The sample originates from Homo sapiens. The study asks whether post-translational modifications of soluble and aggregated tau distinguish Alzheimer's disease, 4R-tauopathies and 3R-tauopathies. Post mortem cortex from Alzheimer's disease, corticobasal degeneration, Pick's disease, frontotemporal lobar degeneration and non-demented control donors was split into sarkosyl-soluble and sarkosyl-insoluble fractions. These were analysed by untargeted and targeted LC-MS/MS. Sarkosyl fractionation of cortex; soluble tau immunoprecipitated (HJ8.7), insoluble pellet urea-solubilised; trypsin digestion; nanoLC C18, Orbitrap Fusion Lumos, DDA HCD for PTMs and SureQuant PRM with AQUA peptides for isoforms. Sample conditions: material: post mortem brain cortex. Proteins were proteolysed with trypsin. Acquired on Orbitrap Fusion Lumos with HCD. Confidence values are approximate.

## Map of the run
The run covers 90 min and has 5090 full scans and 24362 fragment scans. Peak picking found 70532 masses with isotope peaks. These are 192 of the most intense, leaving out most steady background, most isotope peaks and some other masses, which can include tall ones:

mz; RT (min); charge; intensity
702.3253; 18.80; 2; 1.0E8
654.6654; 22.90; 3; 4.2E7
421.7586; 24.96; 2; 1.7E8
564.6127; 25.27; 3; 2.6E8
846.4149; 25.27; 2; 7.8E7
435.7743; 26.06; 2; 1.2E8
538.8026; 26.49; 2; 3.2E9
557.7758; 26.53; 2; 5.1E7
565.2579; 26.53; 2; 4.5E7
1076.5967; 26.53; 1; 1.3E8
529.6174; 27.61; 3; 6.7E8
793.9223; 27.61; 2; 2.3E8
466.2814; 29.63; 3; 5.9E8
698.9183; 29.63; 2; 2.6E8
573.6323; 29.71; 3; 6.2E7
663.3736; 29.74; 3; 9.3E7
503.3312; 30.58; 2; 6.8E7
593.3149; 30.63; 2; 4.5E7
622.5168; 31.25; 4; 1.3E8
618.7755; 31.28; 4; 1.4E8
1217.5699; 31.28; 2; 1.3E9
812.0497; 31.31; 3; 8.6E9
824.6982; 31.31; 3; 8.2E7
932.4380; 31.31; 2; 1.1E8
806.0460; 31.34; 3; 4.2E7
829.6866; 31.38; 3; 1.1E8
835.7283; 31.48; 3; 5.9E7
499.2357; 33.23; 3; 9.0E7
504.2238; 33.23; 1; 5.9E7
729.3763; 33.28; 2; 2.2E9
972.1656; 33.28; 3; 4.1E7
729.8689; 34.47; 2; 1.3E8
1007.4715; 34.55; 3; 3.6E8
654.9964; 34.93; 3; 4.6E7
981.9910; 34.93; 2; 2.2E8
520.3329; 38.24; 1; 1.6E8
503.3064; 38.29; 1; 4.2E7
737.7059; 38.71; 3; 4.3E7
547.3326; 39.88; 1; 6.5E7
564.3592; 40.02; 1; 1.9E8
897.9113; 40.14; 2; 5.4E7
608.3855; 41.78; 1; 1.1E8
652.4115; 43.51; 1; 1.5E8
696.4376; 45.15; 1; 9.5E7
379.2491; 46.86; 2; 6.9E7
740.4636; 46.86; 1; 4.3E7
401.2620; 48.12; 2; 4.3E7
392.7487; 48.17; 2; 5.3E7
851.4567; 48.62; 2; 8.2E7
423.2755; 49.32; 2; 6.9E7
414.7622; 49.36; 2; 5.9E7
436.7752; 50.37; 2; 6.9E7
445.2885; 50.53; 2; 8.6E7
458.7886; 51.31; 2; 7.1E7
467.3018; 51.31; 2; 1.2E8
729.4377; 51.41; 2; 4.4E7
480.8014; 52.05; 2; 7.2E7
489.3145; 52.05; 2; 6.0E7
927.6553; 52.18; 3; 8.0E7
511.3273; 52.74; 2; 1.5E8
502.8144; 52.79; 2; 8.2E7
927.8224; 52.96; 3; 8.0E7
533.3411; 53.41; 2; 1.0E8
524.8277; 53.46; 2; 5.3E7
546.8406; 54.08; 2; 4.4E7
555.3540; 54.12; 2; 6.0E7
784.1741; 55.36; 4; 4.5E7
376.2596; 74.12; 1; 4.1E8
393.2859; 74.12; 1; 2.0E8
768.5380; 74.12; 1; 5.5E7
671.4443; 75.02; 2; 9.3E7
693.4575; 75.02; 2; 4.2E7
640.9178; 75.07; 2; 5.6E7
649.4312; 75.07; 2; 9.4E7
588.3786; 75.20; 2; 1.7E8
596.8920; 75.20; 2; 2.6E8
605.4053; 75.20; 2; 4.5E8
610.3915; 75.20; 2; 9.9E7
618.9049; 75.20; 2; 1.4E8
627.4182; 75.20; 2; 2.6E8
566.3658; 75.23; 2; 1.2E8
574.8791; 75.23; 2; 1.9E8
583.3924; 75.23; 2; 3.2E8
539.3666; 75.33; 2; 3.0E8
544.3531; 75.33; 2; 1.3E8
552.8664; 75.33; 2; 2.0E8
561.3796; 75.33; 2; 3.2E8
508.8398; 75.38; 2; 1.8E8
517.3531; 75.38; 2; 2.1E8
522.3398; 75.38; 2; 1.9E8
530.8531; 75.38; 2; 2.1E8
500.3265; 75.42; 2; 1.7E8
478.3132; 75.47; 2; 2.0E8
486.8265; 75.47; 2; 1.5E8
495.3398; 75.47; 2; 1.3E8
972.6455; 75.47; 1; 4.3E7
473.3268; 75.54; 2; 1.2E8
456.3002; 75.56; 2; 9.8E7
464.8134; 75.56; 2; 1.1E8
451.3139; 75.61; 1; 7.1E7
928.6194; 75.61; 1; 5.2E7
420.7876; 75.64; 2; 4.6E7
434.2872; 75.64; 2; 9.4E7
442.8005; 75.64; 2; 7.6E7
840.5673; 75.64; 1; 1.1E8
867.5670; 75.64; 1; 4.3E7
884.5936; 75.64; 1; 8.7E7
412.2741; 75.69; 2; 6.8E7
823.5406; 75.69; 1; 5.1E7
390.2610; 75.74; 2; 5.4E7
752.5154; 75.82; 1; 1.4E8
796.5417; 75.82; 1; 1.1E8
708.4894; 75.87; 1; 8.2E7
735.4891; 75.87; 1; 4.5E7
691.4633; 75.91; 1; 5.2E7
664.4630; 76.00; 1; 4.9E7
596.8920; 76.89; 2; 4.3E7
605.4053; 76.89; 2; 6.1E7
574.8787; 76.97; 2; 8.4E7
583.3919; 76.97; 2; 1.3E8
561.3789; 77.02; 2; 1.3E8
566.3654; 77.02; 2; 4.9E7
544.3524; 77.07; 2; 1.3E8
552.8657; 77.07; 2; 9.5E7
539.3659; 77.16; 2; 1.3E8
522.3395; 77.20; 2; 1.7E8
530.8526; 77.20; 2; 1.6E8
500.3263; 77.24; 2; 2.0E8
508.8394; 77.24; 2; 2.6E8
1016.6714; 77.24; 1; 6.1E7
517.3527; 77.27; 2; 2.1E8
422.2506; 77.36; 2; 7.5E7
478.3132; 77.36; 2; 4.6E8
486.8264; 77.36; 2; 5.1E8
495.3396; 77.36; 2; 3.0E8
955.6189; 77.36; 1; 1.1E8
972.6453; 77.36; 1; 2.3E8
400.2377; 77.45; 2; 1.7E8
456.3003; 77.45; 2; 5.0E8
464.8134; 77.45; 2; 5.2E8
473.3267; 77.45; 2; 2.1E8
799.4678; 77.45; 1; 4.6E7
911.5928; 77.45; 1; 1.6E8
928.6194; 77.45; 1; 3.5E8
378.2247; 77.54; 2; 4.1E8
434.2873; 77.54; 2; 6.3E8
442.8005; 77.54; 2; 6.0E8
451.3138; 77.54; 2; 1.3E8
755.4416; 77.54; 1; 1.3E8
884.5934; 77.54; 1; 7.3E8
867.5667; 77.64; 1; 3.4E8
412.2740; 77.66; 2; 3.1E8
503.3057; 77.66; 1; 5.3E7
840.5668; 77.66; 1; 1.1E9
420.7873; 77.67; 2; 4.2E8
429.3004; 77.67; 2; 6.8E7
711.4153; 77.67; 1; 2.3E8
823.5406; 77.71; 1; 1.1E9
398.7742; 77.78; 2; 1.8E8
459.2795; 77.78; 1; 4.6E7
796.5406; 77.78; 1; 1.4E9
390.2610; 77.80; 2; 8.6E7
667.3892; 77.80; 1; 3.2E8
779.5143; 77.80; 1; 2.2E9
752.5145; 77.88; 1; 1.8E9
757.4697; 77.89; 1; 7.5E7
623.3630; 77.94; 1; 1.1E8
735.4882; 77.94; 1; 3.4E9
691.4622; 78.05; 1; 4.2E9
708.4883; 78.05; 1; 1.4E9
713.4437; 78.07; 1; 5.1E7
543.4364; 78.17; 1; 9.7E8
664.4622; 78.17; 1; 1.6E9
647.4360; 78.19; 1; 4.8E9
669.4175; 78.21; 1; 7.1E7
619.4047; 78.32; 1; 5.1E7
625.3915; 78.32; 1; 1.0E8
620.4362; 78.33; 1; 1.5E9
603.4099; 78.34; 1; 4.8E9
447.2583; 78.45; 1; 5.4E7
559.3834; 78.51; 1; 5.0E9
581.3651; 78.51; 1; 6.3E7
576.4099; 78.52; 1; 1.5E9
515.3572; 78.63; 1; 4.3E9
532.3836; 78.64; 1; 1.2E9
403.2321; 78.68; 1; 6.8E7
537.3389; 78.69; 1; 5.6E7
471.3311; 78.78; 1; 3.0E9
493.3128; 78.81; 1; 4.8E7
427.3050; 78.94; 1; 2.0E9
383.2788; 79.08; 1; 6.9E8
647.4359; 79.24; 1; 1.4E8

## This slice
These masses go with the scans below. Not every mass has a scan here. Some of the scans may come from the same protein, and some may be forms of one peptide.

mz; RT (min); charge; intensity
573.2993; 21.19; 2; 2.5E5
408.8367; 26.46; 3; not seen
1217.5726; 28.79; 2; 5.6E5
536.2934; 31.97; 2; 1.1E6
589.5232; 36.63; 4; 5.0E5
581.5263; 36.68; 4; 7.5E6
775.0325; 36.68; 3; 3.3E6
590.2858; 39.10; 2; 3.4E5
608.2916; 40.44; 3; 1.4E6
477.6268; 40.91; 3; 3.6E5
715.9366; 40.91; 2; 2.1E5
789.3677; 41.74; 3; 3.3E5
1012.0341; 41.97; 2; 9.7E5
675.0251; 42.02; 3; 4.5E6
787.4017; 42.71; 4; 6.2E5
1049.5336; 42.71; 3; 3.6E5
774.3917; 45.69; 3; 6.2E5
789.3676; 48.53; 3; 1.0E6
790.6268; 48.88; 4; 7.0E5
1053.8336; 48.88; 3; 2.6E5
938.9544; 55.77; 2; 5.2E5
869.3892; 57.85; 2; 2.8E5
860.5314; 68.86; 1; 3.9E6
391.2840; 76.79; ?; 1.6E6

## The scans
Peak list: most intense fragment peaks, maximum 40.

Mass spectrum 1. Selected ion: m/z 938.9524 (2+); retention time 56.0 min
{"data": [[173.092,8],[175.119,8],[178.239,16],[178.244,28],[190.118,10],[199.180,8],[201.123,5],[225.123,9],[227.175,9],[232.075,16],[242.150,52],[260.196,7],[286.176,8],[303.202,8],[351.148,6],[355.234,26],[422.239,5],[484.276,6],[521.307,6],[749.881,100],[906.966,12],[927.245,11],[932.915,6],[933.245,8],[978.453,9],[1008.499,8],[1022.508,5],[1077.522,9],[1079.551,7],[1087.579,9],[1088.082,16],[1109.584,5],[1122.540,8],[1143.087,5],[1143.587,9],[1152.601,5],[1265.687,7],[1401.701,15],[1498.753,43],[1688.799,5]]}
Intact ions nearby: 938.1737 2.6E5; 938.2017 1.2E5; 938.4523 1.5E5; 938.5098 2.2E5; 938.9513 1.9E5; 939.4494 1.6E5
Fragment assignments: 978.45 (y9+) | 1077.52 (y10+) | 1401.70 (y13+) | 1498.75 (y14+) | 749.88 (y14++) | 232.08 (b2+) | 351.15 (a3+) | 422.24 (internal-PPNI) | 521.31 (internal-PPNIV)
Leading candidate: (carb)-MGFPPNIVESAAENMVK 35%

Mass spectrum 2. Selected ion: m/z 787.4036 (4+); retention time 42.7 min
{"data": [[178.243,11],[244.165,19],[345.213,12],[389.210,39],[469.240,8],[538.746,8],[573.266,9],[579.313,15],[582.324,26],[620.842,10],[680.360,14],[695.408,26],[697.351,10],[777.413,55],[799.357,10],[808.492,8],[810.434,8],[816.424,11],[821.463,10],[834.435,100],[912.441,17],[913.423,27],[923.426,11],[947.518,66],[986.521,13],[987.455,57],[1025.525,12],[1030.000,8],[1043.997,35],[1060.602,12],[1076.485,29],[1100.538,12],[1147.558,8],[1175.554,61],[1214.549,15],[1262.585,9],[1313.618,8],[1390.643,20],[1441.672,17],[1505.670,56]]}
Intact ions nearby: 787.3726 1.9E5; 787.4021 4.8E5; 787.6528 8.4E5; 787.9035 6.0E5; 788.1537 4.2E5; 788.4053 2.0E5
Fragment assignments: 244.17 (y2+) | 345.21 (y3+) | 579.31 (y5+) | 680.36 (y6+) | 777.41 (y7+) | 389.21 (y7++) | 834.44 (y8+) | 947.52 (y9+) | 1060.60 (y10+) | 821.46 (y15++) | 986.52 (y18++) | 913.42 (b7+) | 1076.49 (b8+) | 538.75 (b8++) | 1175.55 (b9+) | 1262.59 (b10+) | 1390.64 (b11+) | 1505.67 (b12+) | 923.43 (b15++) | 987.46 (b16++) | 1044.00 (b17++) | 1100.54 (b18++) | 816.42 (y8-H2O+) | 1441.67 (b12-CH4SO+) | 1147.56 (a9+) | 469.24 (internal-QDPK) | 582.32 (internal-PKDQL) | 695.41 (internal-PKDQLL)
Leading candidate: AYLRDFM(ox)YVSQDPKDQLLLGPTYATPK 99%

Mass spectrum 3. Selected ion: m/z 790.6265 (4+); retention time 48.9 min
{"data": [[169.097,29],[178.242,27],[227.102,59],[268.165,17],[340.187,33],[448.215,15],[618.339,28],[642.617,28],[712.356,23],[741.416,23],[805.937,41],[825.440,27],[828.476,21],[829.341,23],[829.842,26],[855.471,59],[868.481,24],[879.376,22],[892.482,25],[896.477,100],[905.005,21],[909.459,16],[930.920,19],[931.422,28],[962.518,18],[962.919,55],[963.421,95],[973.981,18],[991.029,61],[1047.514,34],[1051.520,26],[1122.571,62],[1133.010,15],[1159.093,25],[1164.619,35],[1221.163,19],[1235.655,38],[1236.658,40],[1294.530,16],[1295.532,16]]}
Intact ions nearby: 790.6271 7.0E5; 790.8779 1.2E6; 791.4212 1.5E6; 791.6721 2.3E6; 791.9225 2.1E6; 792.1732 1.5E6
Fragment assignments: 448.22 (y4+) | 1294.53 (y12+) | 829.34 (y15++) | 962.92 (y18++) | 712.36 (b5+) | 825.44 (b6+) | 896.48 (b7+) | 1122.57 (b9+) | 1235.66 (b10+) | 930.92 (y18-CH4SO++) | 868.48 (a7+) | 268.17 (internal-PAV) | 340.19 (internal-PEL) | 829.84 (y15++ isotope) | 931.42 (y18-CH4SO++ isotope) | 963.42 (y18++ isotope) | 1236.66 (b10+ isotope) | 1295.53 (y12+ isotope)
Leading candidate: FRFNFLAPELPAVSEFSTSETM(ox)GHSADR 90%

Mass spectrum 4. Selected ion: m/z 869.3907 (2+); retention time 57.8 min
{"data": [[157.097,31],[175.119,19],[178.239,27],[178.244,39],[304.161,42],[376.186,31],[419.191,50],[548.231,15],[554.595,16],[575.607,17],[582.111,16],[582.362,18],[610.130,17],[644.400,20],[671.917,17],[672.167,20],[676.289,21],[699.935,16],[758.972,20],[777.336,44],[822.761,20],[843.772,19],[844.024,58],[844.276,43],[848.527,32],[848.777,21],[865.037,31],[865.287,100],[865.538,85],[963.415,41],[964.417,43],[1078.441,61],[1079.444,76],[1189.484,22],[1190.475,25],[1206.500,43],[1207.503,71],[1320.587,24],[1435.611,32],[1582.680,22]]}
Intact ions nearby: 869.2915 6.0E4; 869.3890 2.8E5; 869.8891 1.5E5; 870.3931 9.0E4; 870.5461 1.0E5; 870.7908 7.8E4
Fragment assignments: 175.12 (y1+) | 548.23 (y4+) | 676.29 (y5+) | 777.34 (y6+) | 963.42 (y7+) | 1078.44 (y8+) | 1206.50 (y9+) | 157.10 (b1+) | 304.16 (b2+) | 419.19 (b3+) | 1189.48 (y9-NH3+) | 376.19 (internal-FDL) | 964.42 (y7+ isotope) | 1079.44 (y8+ isotope)
Leading candidate: (carb)-IFDLQDWTQEDER 75%

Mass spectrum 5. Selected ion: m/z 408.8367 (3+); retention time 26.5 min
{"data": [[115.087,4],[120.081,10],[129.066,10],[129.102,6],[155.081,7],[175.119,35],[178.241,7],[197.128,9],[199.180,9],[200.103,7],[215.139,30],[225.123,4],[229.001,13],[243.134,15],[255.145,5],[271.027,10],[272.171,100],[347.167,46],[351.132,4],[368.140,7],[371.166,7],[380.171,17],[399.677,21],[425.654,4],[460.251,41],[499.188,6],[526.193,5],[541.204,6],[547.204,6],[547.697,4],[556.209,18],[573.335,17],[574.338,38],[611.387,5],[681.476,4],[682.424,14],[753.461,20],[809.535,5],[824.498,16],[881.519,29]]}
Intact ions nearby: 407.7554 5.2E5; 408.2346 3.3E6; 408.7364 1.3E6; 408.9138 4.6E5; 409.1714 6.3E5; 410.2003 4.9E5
Fragment assignments: 175.12 (y1+) | 425.65 (y7++) | 499.19 (y8++) | 556.21 (y9++) | 547.20 (y9-H2O++) | 547.70 (y9-NH3++) | 120.08 (immonium F)
Leading candidate: INFDSNSAYR with a calcium ion in place of two protons (+37.947 Da) (unlocalised) 40%

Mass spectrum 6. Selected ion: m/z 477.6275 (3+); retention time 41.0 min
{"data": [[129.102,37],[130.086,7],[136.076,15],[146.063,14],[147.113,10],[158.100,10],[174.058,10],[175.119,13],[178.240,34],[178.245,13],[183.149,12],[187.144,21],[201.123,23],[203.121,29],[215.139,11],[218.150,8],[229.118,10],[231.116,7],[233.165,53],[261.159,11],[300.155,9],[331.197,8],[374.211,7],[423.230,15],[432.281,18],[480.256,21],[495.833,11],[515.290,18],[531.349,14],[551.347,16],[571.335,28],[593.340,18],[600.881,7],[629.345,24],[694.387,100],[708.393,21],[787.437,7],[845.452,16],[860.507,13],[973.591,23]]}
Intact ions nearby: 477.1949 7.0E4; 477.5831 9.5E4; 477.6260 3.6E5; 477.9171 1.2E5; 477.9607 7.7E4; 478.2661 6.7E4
Fragment assignments: 147.11 (y1+) | 218.15 (y2+) | 432.28 (y4+) | 531.35 (y5+) | 860.51 (y8+) | 973.59 (y9+) | 551.35 (y10++) | 600.88 (y11++) | 231.12 (b2+) | 787.44 (b7+) | 129.10 (y1-H2O+) | 130.09 (y1-NH3+) | 201.12 (y2-NH3+) | 203.12 (a2+)
Leading candidate: MVVKLSEIVTLAK 99%

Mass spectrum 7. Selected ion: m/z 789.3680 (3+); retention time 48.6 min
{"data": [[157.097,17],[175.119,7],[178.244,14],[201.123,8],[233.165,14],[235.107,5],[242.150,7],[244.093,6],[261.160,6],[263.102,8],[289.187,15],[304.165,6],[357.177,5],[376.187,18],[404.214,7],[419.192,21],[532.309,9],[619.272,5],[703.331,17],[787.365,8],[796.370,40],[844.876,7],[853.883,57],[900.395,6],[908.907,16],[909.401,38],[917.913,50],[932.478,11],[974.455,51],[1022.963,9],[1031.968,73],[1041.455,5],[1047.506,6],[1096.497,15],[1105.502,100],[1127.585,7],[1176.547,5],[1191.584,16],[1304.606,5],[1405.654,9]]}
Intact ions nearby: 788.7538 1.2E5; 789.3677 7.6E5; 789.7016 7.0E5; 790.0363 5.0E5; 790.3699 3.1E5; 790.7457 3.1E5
Fragment assignments: 289.19 (y3+) | 404.21 (y4+) | 532.31 (y5+) | 932.48 (y8+) | 1047.51 (y9+) | 1176.55 (y10+) | 1304.61 (y11+) | 1405.65 (y12+) | 703.33 (y12++) | 796.37 (y13++) | 853.88 (y14++) | 974.46 (y16++) | 1031.97 (y17++) | 1105.50 (y18++) | 157.10 (b1+) | 304.17 (b2+) | 419.19 (b3+) | 201.12 (y2-NH3+) | 787.37 (y13-H2O++) | 844.88 (y14-H2O++) | 1022.96 (y17-H2O++) | 1096.50 (y18-H2O++) | 235.11 (internal-FD-CO) | 242.15 (internal-LQ) | 244.09 (internal-QD) | 263.10 (internal-FD) | 357.18 (internal-DLQ) | 376.19 (internal-FDL)
Leading candidate: (carb)-IFDLQDWTQEDERDKDAAK 80%

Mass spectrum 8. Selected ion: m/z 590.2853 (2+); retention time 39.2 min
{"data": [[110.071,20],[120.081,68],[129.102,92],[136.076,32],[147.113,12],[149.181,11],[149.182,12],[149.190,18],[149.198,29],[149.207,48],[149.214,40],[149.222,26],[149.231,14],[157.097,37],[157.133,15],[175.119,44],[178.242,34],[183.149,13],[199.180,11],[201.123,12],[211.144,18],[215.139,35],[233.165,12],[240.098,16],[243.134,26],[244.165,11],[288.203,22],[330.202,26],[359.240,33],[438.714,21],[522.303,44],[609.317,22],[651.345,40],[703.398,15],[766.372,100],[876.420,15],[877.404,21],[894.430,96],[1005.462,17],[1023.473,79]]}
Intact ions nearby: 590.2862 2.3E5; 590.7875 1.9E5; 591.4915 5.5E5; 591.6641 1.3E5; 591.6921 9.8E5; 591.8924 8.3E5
Fragment assignments: 175.12 (y1+) | 288.20 (y2+) | 359.24 (y3+) | 522.30 (y4+) | 651.35 (y5+) | 766.37 (y6+) | 894.43 (y7+) | 1023.47 (y8+) | 157.10 (b1+) | 876.42 (y7-H2O+) | 877.40 (y7-NH3+) | 438.71 (y7-H2O++) | 129.10 (a1+) | 136.08 (immonium Y)
Leading candidate: (carb)-LEQDEYALR 90%

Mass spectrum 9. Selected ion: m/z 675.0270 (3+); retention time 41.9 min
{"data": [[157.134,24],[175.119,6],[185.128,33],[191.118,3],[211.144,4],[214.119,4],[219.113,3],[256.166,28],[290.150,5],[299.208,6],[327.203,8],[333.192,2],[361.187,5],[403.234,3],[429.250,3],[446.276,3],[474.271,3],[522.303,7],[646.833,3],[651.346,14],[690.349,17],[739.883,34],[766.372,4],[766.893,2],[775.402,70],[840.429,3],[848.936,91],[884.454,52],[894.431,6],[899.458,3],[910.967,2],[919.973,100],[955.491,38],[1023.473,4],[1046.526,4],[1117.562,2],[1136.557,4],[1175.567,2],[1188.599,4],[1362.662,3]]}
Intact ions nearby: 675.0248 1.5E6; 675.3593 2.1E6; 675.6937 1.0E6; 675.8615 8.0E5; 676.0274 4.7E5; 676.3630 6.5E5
Compared with scan 8, this peptide measures about 843.50 Da heavier. Recurring here: scan 8's y1+, y4+, y5+, y6+, y7+ and y8+.
Fragment assignments: 175.12 (y1+) | 522.30 (y4+) | 651.35 (y5+) | 766.37 (y6+) | 894.43 (y7+) | 1023.47 (y8+) | 1136.56 (y9+) | 646.83 (y10++) | 690.35 (y11++) | 739.88 (y12++) | 775.40 (y13++) | 848.94 (y14++) | 884.45 (y15++) | 919.97 (y16++) | 955.49 (y17++) | 185.13 (b2+) | 256.17 (b3+) | 327.20 (b4+) | 474.27 (b5+) | 1362.66 (y11-NH3+) | 766.89 (y13-NH3++) | 840.43 (y14-NH3++) | 910.97 (y16-H2O++) | 157.13 (a2+) | 299.21 (a4+) | 446.28 (a5+) | 191.12 (internal-AF-CO) | 214.12 (internal-AAA) | 219.11 (internal-AF) | 290.15 (internal-AAF) | 361.19 (internal-AAAF)
Leading candidate: LAAAFAVSRLEQDEYALR 99%

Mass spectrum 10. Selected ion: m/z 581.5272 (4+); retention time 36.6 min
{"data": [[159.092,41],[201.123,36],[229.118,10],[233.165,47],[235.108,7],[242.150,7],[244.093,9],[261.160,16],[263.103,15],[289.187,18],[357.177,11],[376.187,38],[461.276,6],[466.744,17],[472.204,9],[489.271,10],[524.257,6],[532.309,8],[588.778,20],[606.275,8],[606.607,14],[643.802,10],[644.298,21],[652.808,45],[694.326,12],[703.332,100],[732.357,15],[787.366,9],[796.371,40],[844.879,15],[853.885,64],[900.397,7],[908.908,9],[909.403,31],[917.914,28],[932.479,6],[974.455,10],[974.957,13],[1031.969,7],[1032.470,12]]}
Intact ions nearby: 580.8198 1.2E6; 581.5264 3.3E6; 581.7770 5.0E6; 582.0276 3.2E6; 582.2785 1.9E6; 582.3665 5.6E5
Fragment assignments: 289.19 (y3+) | 532.31 (y5+) | 932.48 (y8+) | 466.74 (y8++) | 524.26 (y9++) | 588.78 (y10++) | 652.81 (y11++) | 703.33 (y12++) | 796.37 (y13++) | 853.89 (y14++) | 917.91 (y15++) | 974.46 (y16++) | 1031.97 (y17++) | 261.16 (b2+) | 376.19 (b3+) | 489.27 (b4+) | 732.36 (b6+) | 201.12 (y2-NH3+) | 643.80 (y11-H2O++) | 644.30 (y11-NH3++) | 694.33 (y12-H2O++) | 787.37 (y13-H2O++) | 844.88 (y14-H2O++) | 908.91 (y15-H2O++) | 909.40 (y15-NH3++) | 233.17 (a2+) | 461.28 (a4+) | 229.12 (internal-DL) | 235.11 (internal-FD-CO) | 242.15 (internal-LQ) | 244.09 (internal-QD) | 263.10 (internal-FD) | 357.18 (internal-DLQ) | 472.20 (internal-DLQD) | 159.09 (immonium W) | 974.96 (y16++ isotope) | 1032.47 (y17++ isotope)
Leading candidate: IFDLQDWTQEDERDKDAAK 99%

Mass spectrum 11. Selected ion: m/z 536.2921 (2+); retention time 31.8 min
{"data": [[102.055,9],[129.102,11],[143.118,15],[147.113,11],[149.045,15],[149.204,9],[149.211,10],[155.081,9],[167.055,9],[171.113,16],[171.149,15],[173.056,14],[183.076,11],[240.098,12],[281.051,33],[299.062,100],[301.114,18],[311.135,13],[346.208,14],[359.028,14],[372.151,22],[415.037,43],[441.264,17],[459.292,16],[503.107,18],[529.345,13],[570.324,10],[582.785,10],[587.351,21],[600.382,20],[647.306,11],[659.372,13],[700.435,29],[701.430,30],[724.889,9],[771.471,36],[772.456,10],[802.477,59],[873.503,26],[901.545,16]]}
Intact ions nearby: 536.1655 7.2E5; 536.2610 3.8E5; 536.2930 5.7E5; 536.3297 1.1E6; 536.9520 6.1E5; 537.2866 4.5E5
Fragment assignments: 147.11 (y1+) | 346.21 (y3+) | 459.29 (y4+) | 587.35 (y5+) | 700.44 (y6+) | 771.47 (y7+) | 173.06 (b1+) | 301.11 (b2+) | 372.15 (b3+) | 129.10 (y1-H2O+) | 570.32 (y5-NH3+) | 102.06 (immonium E)
Leading candidate: (carb)-EQALQLAQK 90%

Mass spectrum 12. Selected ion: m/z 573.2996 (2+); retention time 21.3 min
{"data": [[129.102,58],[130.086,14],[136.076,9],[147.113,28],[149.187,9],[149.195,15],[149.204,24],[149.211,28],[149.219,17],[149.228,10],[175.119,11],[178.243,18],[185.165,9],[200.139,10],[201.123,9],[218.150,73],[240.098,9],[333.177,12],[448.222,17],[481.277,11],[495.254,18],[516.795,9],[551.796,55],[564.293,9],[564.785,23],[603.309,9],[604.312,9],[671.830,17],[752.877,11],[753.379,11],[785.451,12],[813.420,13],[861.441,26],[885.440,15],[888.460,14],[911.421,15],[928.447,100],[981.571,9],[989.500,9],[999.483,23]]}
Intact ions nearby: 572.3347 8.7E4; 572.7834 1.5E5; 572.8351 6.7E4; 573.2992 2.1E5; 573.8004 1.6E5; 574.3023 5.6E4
Fragment assignments: 147.11 (y1+) | 218.15 (y2+) | 333.18 (y3+) | 861.44 (y8+) | 989.50 (y9+) | 495.25 (y9++) | 813.42 (b7+) | 928.45 (b8+) | 999.48 (b9+) | 130.09 (y1-NH3+) | 200.14 (y2-H2O+) | 201.12 (y2-NH3+) | 911.42 (b8-NH3+) | 129.10 (a1+) | 564.29 (prec-H2O++) | 564.79 (prec-NH3++)
Leading candidate: (carb)-LQGTRVDDAK 90%

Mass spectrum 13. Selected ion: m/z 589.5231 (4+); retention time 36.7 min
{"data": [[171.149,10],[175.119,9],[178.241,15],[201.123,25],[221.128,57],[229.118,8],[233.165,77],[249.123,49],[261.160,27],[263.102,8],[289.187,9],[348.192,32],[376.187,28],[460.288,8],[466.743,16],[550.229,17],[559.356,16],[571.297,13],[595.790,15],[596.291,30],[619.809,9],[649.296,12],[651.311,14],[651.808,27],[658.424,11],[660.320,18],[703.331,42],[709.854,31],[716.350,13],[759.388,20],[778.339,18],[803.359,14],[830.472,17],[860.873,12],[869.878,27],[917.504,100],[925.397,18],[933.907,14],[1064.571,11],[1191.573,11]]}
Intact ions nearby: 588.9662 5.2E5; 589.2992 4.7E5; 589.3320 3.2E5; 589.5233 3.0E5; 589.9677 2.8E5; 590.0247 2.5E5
Fragment assignments: 289.19 (y3+) | 466.74 (y8++) | 703.33 (y12++) | 869.88 (y14++) | 933.91 (y15++) | 261.16 (b2+) | 376.19 (b3+) | 201.12 (y2-NH3+) | 803.36 (y13-H2O++) | 860.87 (y14-H2O++) | 925.40 (y15-NH3++) | 233.17 (a2+) | 348.19 (a3+)
Leading candidate: IFDLQDW(diox)TQEDERDKDAAK 40%

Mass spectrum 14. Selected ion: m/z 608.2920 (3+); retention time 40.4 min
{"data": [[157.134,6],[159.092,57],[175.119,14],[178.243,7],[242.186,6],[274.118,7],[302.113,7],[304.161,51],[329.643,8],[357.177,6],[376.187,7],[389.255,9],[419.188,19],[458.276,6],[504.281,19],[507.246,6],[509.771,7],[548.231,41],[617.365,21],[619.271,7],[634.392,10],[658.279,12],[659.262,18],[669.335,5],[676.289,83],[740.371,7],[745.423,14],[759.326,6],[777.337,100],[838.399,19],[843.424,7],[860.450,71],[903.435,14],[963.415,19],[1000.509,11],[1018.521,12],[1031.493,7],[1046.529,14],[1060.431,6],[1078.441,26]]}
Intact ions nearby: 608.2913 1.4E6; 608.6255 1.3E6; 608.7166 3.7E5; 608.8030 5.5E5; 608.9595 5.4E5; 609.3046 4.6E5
Fragment assignments: 175.12 (y1+) | 304.16 (y2+) | 419.19 (y3+) | 548.23 (y4+) | 676.29 (y5+) | 777.34 (y6+) | 963.42 (y7+) | 1078.44 (y8+) | 242.19 (b2+) | 389.26 (b3+) | 504.28 (b4+) | 617.37 (b5+) | 745.42 (b6+) | 860.45 (b7+) | 1046.53 (b8+) | 658.28 (y5-H2O+) | 659.26 (y5-NH3+) | 329.64 (y5-H2O++) | 759.33 (y6-H2O+) | 1060.43 (y8-H2O+) | 843.42 (b7-NH3+) | 274.12 (internal-DW-CO) | 302.11 (internal-DW) | 357.18 (internal-DLQ) | 376.19 (internal-IFD) | 159.09 (immonium W)
Leading candidate: KIFDLQDWTQEDER 99%

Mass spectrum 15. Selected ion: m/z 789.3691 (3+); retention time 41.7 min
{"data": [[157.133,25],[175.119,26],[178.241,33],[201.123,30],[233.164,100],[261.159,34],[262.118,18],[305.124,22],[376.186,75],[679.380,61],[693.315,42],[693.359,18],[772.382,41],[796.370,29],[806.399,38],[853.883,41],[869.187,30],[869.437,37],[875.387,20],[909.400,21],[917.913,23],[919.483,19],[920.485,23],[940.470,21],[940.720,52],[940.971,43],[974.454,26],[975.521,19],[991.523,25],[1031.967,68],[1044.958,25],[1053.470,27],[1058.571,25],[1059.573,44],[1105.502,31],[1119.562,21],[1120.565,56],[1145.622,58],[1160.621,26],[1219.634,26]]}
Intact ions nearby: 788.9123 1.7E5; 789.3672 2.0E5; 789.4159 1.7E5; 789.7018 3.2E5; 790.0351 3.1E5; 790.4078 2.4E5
Fragment assignments: none
Leading candidate: no peptide assigned

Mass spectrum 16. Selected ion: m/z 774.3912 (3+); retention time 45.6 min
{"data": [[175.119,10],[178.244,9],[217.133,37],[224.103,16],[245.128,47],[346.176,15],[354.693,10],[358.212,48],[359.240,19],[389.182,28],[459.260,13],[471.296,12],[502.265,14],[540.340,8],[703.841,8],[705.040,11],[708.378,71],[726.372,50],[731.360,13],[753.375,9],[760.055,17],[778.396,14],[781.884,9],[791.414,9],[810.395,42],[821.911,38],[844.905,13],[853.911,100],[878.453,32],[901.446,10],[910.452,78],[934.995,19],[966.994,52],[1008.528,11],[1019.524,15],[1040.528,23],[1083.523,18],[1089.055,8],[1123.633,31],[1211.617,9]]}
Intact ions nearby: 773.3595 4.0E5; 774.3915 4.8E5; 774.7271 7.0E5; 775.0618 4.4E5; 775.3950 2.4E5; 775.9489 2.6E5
Fragment assignments: 175.12 (y1+) | 359.24 (y3+) | 708.38 (y6+) | 354.69 (y6++) | 1083.52 (y9+) | 1211.62 (y10+) | 731.36 (y12++) | 781.88 (y13++) | 810.40 (y14++) | 853.91 (y15++) | 910.45 (y16++) | 966.99 (y17++) | 1040.53 (y18++) | 1089.06 (y19++) | 726.37 (y19+++) | 389.18 (b3+) | 502.27 (b4+) | 346.18 (y6-NH3++) | 791.41 (y7-CH4SO+) | 1019.52 (y9-CH4SO+) | 778.40 (y14-CH4SO++) | 821.91 (y15-CH4SO++) | 844.91 (y15-H2O++) | 878.45 (y16-CH4SO++) | 901.45 (y16-H2O++) | 935.00 (y17-CH4SO++) | 1008.53 (y18-CH4SO++) | 224.10 (b2-H2O+) | 217.13 (internal-PF-CO) | 245.13 (internal-PF) | 358.21 (internal-PFL) | 471.30 (internal-PFLL)
Leading candidate: (carb)-TPFLLSGTSYKDLM(ox)PHDLAR 90%

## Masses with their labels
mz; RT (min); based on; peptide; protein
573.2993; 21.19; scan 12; (carb)-LQGTRVDDAK; SUCLA2
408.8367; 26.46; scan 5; INFDSNSAYR and a calcium ion in place of two protons (+37.947 Da), position not fixed by the fragments (only a guess); SUCLA2, if the peptide is right
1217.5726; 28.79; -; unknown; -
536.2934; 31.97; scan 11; (carb)-EQALQLAQK; SUCLA2
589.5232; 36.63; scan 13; IFDLQDW(diox)TQEDERDKDAAK (only a guess); SUCLA2, if the peptide is right
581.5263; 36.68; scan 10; IFDLQDWTQEDERDKDAAK; SUCLA2
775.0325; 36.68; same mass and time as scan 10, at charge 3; IFDLQDWTQEDERDKDAAK; SUCLA2
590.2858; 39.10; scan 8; (carb)-LEQDEYALR; HADHB
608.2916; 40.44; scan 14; KIFDLQDWTQEDER; SUCLA2
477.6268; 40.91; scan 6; MVVKLSEIVTLAK; SUCLA2
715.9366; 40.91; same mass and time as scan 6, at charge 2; MVVKLSEIVTLAK; SUCLA2
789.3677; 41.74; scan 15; unknown; -
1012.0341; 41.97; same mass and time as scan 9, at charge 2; LAAAFAVSRLEQDEYALR; HADHB
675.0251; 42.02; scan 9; LAAAFAVSRLEQDEYALR; HADHB
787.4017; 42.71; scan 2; AYLRDFM(ox)YVSQDPKDQLLLGPTYATPK; HADHB
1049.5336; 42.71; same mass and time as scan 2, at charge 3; AYLRDFM(ox)YVSQDPKDQLLLGPTYATPK; HADHB
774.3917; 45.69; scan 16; (carb)-TPFLLSGTSYKDLM(ox)PHDLAR; HADHB
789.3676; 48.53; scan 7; (carb)-IFDLQDWTQEDERDKDAAK (uncertain); SUCLA2, if the peptide is right
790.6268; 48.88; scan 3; FRFNFLAPELPAVSEFSTSETM(ox)GHSADR; HADHB
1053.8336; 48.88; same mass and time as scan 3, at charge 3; FRFNFLAPELPAVSEFSTSETM(ox)GHSADR; HADHB
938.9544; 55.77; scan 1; (carb)-MGFPPNIVESAAENMVK (only a guess); SUCLA2, if the peptide is right
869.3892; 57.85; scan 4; (carb)-IFDLQDWTQEDER (uncertain); SUCLA2, if the peptide is right
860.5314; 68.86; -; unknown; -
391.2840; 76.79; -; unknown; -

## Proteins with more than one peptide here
- Scans 2, 3, 8, 9 and 16: 5 peptides of Trifunctional enzyme subunit beta, mitochondrial (HADHB, P55084). These scans cover residues 62-81, 202-247 and 335-361 of its 474 residues.
- Scans 6, 10, 11, 12 and 14: 5 peptides of Succinate--CoA ligase [ADP-forming] subunit beta, mitochondrial (SUCLA2, Q9P2R7). These scans cover residues 217-225, 287-306, 408-417 and 439-451 of its 463 residues. Scans 1, 4, 5, 7 and 13 may belong here too.